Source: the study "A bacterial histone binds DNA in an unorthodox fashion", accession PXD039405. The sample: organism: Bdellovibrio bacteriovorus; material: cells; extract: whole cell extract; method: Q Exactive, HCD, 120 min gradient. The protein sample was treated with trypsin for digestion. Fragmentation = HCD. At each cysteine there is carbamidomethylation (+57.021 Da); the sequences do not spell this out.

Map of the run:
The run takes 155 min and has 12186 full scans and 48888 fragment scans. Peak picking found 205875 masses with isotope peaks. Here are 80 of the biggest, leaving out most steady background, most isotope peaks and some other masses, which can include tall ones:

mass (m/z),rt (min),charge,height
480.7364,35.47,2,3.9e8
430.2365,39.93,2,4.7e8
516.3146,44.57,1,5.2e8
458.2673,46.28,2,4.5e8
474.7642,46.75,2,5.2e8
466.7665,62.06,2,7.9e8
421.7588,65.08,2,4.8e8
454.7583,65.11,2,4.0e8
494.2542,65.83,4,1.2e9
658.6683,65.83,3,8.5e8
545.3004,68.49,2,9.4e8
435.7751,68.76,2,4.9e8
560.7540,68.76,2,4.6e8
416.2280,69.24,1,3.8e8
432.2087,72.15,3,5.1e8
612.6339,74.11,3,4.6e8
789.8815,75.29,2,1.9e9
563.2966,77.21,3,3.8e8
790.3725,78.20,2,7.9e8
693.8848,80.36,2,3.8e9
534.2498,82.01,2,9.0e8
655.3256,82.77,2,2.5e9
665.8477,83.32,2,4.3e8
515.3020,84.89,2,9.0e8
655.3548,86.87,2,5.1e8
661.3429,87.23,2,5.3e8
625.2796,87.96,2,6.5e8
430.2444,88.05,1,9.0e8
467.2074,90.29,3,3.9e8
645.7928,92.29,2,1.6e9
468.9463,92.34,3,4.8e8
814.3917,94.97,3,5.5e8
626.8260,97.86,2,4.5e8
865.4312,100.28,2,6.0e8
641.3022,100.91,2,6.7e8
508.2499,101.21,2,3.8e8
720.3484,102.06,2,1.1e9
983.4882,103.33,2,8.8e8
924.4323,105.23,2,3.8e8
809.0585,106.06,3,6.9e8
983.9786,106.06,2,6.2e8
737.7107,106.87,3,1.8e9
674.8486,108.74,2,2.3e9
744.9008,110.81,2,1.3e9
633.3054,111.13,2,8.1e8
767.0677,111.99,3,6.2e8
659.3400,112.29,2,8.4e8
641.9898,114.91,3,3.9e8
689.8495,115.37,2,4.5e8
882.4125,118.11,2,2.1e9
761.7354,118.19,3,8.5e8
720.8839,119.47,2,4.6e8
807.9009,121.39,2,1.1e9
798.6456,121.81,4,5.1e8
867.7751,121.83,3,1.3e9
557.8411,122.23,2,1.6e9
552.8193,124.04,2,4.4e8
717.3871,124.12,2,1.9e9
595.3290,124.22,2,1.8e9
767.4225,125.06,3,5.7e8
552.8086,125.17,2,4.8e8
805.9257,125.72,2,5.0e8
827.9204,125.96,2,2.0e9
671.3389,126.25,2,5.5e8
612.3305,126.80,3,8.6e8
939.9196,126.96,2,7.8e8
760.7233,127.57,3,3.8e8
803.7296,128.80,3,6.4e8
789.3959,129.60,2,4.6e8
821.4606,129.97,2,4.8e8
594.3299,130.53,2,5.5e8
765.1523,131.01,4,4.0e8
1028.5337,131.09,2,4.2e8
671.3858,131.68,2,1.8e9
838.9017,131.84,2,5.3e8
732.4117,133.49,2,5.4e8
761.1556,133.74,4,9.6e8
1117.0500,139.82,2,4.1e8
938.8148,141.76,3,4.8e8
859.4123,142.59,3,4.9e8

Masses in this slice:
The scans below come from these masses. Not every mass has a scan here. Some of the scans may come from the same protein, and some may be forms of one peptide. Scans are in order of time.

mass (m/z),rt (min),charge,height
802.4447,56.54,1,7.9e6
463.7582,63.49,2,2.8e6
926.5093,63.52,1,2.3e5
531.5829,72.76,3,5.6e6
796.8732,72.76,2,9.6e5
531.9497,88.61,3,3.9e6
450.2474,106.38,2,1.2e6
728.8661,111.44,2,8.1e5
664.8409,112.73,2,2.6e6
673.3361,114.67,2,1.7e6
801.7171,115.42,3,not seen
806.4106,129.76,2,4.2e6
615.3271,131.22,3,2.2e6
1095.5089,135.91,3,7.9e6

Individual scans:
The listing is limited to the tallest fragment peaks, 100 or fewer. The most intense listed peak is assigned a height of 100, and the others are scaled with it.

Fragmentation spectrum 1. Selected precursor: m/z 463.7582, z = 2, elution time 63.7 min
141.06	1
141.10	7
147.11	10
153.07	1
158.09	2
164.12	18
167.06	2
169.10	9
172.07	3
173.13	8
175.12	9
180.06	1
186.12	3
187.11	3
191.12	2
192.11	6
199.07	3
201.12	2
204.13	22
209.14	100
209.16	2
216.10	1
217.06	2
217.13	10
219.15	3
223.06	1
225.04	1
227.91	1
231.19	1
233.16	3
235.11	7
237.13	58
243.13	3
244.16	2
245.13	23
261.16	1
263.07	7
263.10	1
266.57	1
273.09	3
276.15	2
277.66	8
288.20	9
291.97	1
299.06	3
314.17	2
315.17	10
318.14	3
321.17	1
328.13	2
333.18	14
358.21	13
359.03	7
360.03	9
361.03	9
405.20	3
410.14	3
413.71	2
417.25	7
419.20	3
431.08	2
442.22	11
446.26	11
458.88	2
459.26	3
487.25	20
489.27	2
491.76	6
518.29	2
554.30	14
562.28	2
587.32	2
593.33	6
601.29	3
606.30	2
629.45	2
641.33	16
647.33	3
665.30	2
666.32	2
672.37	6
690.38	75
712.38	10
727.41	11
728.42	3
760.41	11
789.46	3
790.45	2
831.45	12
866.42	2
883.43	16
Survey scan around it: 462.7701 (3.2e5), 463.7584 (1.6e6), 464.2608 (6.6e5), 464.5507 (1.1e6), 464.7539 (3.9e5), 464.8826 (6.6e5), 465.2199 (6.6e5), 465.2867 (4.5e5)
Best candidate: HVPFLEGK [0.99]
Matched peaks:
- 147.11: y1
- 186.12: y2-H2O
- 187.11: y2-NH3
- 204.13: y2
- 209.14: a2
- 217.13: internal PF-CO
- 233.16: internal FL-CO
- 237.13: b2
- 243.13: internal LE
- 245.13: internal PF
- 261.16: internal FL
- 315.17: y3-H2O
- 333.18: y3
- 358.21: internal PFL
- 446.26: y4
- 487.25: internal PFLE
- 593.33: y5
- 672.37: y6-H2O
- 690.38: y6
- 789.46: y7

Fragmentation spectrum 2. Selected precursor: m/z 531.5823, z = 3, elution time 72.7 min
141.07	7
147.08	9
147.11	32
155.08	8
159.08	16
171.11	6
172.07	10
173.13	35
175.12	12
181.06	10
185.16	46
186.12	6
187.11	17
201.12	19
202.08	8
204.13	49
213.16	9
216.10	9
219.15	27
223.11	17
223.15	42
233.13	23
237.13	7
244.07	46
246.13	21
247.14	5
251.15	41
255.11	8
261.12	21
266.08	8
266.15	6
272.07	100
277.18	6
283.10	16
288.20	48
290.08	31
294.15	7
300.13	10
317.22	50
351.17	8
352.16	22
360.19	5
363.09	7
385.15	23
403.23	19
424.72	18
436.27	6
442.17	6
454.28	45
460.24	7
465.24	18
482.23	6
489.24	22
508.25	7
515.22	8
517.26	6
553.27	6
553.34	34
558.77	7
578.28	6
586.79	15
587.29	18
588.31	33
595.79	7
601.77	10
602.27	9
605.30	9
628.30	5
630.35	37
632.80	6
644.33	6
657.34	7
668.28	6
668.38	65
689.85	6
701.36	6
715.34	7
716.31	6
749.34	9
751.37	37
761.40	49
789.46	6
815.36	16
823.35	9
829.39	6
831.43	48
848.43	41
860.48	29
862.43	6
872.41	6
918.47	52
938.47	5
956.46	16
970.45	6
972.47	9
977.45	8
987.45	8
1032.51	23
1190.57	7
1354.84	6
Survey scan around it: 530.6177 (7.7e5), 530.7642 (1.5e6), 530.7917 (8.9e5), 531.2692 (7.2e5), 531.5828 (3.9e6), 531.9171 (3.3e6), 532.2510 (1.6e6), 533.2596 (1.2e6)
Best candidate: ECLGTNSYDVHLGK [0.99]
Matched peaks:
- 147.11: y1
- 186.12: y2-H2O
- 187.11: y2-NH3
- 204.13: y2
- 272.07: b2-H2O
- 277.18: y5++
- 290.08: b2
- 317.22: y3
- 352.16: internal DVH
- 385.15: b3-H2O
- 436.27: y4-H2O
- 442.17: b4-H2O
- 454.28: y4
- 465.24: internal DVHL
- 515.22: internal YDVH
- 553.34: y5
- 558.77: y10-NH3++
- 586.79: y11-H2O++
- 587.29: y11-H2O++ iso1
- 595.79: y11++
- 668.38: y6
- 831.43: y7
- 918.47: y8
- 1032.51: y9
- 1190.57: y11

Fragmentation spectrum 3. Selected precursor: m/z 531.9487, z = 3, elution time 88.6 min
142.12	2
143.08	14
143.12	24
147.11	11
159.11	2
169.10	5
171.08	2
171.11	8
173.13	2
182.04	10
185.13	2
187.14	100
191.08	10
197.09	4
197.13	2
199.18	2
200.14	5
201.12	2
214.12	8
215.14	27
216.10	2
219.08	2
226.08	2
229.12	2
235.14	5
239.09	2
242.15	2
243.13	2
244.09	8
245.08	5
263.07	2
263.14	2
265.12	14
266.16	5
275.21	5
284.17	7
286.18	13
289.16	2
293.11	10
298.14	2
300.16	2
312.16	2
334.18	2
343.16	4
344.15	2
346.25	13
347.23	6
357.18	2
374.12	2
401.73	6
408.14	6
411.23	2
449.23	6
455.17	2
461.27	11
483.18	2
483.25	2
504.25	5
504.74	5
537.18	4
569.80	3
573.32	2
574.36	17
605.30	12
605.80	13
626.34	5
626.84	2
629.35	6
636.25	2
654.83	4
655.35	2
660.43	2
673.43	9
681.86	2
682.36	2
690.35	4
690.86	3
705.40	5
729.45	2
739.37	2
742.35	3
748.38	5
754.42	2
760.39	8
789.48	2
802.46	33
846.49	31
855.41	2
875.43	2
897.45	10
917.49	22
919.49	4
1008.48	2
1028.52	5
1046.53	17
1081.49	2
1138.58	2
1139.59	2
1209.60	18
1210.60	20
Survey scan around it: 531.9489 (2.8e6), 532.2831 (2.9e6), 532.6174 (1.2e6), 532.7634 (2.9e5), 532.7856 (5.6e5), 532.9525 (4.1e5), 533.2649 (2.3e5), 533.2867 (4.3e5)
Best candidate: TLAVYEDEVLDAKK [0.99]
Matched peaks:
- 143.12: internal AV-CO
- 147.11: y1
- 171.11: internal AV
- 185.13: internal LA
- 187.14: a2
- 197.13: b2-H2O
- 200.14: internal AK
- 201.12: internal EV-CO
- 215.14: b2
- 229.12: internal EV
- 235.14: internal VY-CO
- 245.08: internal ED
- 263.14: internal VY
- 265.12: internal YE-CO
- 275.21: y2
- 286.18: b3
- 293.11: internal YE
- 300.16: internal LDA
- 334.18: internal AVY
- 344.15: internal DEV
- 346.25: y3
- 374.12: internal EDE
- 401.73: y7++
- 408.14: internal YED
- 461.27: y4
- 537.18: internal YEDE
- 574.36: y5
- 605.30: y10++
- 605.80: y10++ iso1
- 654.83: y11++
- 673.43: y6
- 690.35: y12++
- 802.46: y7
- 917.49: y8
- 1028.52: y9-H2O
- 1046.53: y9
- 1209.60: y10
- 1210.60: y10 iso1

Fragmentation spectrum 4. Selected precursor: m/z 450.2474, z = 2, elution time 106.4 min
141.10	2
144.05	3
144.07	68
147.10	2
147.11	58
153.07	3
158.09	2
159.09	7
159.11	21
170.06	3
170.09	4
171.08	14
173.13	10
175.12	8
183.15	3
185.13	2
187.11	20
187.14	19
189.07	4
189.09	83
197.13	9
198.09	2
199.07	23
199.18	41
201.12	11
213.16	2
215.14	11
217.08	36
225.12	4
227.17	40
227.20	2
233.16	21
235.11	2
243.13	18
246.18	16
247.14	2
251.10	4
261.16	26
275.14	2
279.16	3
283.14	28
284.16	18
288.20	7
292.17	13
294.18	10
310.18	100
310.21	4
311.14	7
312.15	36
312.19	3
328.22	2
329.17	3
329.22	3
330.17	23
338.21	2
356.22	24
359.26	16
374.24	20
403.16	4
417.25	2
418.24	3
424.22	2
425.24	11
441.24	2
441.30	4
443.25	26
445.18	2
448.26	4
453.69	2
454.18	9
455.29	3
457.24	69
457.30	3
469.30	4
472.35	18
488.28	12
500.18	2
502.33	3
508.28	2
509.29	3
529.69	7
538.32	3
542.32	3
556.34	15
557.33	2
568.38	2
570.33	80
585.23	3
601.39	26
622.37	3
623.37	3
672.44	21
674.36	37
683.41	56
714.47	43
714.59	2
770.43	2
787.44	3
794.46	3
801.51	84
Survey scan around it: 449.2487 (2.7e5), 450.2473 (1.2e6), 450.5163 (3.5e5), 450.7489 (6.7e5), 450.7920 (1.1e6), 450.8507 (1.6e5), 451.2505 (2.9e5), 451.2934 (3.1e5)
Best candidate: DTLLFYK [0.99]
Matched peaks:
- 147.11: y1
- 189.09: a2
- 199.07: b2-H2O
- 217.08: b2
- 292.17: y2-H2O
- 310.18: y2
- 310.21: internal TLL-H2O
- 312.15: b3-H2O
- 328.22: internal TLL
- 330.17: b3
- 374.24: internal LLF
- 424.22: internal LFY
- 425.24: b4-H2O
- 441.24: precursor-H2O++
- 443.25: b4
- 457.24: y3
- 570.33: y4
- 683.41: y5
Likely also present: VSLELIVK (2+), giving b2 187.11, y2 246.18, y3 359.26, y4 472.35, y5 601.39, y6 714.47, y7 801.51

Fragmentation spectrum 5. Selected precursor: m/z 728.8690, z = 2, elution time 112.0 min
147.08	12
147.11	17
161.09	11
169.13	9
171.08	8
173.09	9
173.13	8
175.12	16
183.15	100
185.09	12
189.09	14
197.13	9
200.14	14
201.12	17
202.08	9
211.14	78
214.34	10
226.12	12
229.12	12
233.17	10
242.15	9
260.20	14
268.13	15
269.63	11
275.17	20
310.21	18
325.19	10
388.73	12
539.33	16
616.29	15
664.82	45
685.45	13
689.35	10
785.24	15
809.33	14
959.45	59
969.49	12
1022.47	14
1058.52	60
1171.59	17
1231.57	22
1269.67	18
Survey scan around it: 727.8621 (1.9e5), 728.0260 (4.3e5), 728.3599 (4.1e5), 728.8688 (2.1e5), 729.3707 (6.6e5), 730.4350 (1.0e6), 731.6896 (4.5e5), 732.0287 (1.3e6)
Best candidate: TSPIVSYFESAKQ [0.90]
Matched peaks:
- 147.08: y1
- 161.09: a2
- 171.08: b2-H2O
- 189.09: b2
- 268.13: b3-H2O
- 275.17: y2
- 310.21: internal PIV
- 959.45: y8
- 1058.52: y9
- 1171.59: y10

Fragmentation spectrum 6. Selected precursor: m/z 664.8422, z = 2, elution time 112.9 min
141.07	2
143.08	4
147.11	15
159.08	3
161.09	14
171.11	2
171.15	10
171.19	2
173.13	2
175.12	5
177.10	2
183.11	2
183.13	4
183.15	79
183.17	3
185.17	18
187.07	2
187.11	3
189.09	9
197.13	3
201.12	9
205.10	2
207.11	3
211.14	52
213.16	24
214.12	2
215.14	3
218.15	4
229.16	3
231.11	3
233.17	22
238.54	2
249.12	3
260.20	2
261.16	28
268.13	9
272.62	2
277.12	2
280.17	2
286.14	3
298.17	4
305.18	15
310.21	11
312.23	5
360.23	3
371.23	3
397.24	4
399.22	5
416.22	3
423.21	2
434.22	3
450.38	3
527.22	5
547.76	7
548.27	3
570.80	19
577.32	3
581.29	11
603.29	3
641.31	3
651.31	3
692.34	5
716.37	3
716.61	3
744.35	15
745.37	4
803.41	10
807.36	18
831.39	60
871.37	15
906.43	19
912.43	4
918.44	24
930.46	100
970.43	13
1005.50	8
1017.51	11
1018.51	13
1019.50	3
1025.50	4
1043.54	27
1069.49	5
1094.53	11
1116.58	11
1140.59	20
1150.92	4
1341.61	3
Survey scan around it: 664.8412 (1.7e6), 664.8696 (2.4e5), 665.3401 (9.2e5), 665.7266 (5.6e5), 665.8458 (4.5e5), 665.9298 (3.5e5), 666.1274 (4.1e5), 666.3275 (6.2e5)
Against scan 5, this peptide measures about 128.05 Da lighter. Shared peaks include that scan's b2. Shifted by that mass: that scan's y2 to 147.11 (y1 here), y8 to 831.39 (y7 here), y9 to 930.46 (y8 here), y10 to 1043.54 (y9 here).
Best candidate: TSPIVSYFESAK [0.99]
Matched peaks:
- 147.11: y1
- 161.09: a2
- 189.09: b2
- 201.12: y2-NH3
- 218.15: y2
- 268.13: b3-H2O
- 280.17: internal SPI-H2O
- 286.14: b3
- 298.17: internal SPI
- 305.18: y3
- 310.21: internal PIV
- 397.24: internal SPIV
- 399.22: b4
- 416.22: y4-H2O
- 434.22: y4
- 527.22: internal SYFE
- 570.80: y10++
- 581.29: y5
- 744.35: y6
- 831.39: y7
- 930.46: y8
- 1043.54: y9
- 1140.59: y10

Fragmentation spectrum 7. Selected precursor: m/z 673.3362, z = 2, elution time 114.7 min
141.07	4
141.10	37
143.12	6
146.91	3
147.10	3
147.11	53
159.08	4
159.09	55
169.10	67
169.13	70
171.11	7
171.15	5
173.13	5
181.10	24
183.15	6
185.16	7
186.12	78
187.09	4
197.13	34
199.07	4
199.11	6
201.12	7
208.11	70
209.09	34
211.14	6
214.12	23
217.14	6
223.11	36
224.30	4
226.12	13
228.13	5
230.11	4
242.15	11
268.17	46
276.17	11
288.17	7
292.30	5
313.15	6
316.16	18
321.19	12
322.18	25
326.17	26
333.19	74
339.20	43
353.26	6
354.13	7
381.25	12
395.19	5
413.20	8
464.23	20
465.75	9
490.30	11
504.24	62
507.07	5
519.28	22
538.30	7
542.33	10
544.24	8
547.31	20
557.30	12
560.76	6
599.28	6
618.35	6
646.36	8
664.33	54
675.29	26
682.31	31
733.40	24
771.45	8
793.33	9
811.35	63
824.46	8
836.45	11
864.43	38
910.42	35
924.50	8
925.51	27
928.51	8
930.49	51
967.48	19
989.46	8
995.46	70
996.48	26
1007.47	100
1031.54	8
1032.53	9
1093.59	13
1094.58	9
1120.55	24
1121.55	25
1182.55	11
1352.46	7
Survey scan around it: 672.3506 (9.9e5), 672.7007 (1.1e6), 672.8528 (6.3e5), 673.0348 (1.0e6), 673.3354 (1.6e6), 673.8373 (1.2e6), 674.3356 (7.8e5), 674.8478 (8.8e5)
Best candidate: QPIPVESMMWK [0.99]
Matched peaks:
- 147.11: y1
- 159.09: immonium W
- 169.13: internal PV-CO
- 183.15: internal PI-CO
- 197.13: internal PV
- 208.11: b2-H2O
- 209.09: b2-NH3
- 211.14: internal PI
- 226.12: b2
- 316.16: y2-NH3
- 321.19: b3-H2O
- 322.18: b3-NH3
- 326.17: internal PVE
- 333.19: y2
- 339.20: b3
- 413.20: internal PVES
- 464.23: y3
- 504.24: y8++
- 544.24: internal PVESM
- 646.36: b6-H2O
- 664.33: precursor-H2O++
- 675.29: internal PVESMM
- 682.31: y5
- 733.40: b7-H2O
- 793.33: y6-H2O
- 811.35: y6
- 864.43: b8-H2O
- 910.42: y7
- 989.46: y8-H2O
- 995.46: b9-H2O
- 1007.47: y8
- 1120.55: y9
- 1121.55: y9 iso1
Likely also present: NVPAVIYGAVTPTNVSVGEK (3+), giving b2 214.12, y5 519.28, y6 618.35, y9 930.49, y10 1031.54

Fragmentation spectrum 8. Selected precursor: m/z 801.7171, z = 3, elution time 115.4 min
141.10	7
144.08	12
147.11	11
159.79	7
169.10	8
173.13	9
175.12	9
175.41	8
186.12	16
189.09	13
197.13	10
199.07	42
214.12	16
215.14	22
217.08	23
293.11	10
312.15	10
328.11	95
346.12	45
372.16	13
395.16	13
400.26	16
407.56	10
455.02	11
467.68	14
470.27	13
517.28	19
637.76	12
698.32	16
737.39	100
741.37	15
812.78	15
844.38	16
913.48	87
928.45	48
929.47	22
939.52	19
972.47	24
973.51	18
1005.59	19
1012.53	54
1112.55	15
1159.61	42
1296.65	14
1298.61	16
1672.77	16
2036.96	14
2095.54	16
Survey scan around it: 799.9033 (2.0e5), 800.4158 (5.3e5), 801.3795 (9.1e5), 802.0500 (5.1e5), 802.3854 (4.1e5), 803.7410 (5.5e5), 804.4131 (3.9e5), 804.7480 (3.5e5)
Best candidate: DTEISPAFDEHFVGPASTEVPR selected as M+2 [0.90]
Matched peaks:
- 141.10: internal PA-CO
- 169.10: internal PA
- 175.12: y1
- 186.12: y3++
- 189.09: a2
- 197.13: internal VP
- 199.07: b2-H2O
- 217.08: b2
- 328.11: b3-H2O
- 346.12: b3
- 913.48: y9
- 928.45: y17++
- 1012.53: y10
- 1159.61: y11
- 1296.65: y12

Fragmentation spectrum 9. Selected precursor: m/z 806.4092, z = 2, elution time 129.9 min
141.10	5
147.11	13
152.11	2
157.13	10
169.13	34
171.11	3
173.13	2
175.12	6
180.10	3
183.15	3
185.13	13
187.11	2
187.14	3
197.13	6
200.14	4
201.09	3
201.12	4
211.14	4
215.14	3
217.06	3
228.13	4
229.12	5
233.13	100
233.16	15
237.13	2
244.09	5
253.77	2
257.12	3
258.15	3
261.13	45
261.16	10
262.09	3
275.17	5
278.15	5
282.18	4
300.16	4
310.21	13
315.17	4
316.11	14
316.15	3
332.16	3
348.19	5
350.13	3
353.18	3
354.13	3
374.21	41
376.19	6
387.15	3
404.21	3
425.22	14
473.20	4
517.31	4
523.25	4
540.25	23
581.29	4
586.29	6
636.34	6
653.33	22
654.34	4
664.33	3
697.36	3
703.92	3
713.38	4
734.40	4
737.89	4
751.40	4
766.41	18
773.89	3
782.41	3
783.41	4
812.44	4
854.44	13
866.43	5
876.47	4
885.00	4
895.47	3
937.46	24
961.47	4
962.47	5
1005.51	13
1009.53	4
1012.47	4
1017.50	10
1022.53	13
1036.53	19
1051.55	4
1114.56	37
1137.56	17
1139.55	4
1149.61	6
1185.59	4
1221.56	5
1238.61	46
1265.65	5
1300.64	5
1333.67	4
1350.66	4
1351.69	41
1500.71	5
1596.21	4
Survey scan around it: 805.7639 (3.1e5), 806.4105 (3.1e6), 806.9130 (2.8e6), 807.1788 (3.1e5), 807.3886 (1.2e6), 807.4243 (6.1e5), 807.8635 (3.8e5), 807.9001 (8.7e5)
Best candidate: M(ox)ILTDQQILDFMK [0.99]
Matched peaks:
- 147.11: y1
- 187.14: internal LT-CO
- 197.13: b2-CH4SO
- 201.12: internal LD-CO
- 215.14: internal LT
- 229.12: internal LD
- 233.13: a2
- 244.09: internal DQ
- 257.12: internal QQ
- 261.13: b2
- 278.15: y2
- 310.21: b3-CH4SO
- 374.21: b3
- 376.19: internal LDF
- 425.22: y3
- 473.20: internal TDQQ
- 540.25: y4
- 653.33: y5
- 654.34: b6-CH4SO
- 766.41: y6
- 782.41: b7-CH4SO
- 876.47: y7-H2O
- 1005.51: y8-NH3
- 1022.53: y8
- 1137.56: y9
- 1238.61: y10
- 1333.67: y11-H2O
- 1351.69: y11

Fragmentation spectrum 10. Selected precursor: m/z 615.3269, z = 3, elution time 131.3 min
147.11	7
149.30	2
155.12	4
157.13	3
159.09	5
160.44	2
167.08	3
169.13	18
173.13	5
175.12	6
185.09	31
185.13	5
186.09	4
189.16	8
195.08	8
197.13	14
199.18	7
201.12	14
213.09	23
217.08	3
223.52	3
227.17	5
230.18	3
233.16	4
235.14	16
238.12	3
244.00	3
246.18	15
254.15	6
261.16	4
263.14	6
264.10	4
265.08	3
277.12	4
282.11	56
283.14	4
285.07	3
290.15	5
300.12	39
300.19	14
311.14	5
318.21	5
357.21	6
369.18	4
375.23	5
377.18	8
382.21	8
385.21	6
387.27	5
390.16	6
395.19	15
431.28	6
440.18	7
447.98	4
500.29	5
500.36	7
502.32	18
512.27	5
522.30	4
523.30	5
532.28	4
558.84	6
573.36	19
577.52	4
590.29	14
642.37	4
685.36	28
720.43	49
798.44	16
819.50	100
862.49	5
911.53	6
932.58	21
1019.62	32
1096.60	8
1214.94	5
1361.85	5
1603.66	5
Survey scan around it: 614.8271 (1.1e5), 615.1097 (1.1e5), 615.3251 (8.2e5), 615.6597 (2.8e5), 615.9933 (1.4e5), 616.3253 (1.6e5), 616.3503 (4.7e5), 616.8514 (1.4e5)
Best candidate: VYTGMPVGQLIYFEVK [0.90]
Matched peaks:
- 147.11: y1
- 235.14: a2
- 246.18: y2
- 263.14: b2
- 357.21: y3-H2O
- 375.23: y3
- 522.30: y4
- 685.36: y5
- 798.44: y6
- 911.53: y7
- 1096.60: y9

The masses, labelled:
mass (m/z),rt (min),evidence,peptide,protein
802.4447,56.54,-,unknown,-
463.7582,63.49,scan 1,HVPFLEGK,dcd
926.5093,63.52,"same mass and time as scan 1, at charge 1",HVPFLEGK,dcd
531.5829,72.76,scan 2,ECLGTNSYDVHLGK,dcd
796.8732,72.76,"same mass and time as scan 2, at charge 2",ECLGTNSYDVHLGK,dcd
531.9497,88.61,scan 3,TLAVYEDEVLDAKK,dcd
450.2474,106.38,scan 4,DTLLFYK,Lipoprotein SmpA/OmlA domain-containing protein (Q6MIS9)
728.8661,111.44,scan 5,TSPIVSYFESAKQ,Lipoprotein SmpA/OmlA domain-containing protein (Q6MIS9)
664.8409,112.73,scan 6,TSPIVSYFESAK,Lipoprotein SmpA/OmlA domain-containing protein (Q6MIS9)
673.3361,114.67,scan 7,QPIPVESMMWK,dcd
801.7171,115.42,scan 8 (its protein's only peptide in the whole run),DTEISPAFDEHFVGPASTEVPR selected as M+2,cobB (rests on one peptide)
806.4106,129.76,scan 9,M(ox)ILTDQQILDFMK,dcd
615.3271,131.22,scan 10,VYTGMPVGQLIYFEVK,dcd
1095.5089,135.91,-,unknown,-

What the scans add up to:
- Scans 1, 2, 3, 7, 9 and 10: 6 peptides of (DCTP deaminase), deoxycytidine triphosphate deaminase (dcd, Q6MKH9). These scans cover residues 1-13, 25-52, 87-94, 131-146 and 165-175 of its 178 residues.
- Scans 4, 5 and 6: 3 peptides of Lipoprotein SmpA/OmlA domain-containing protein (Bd3069, Q6MIS9). These scans cover residues 66-72 and 145-157 of its 157 residues.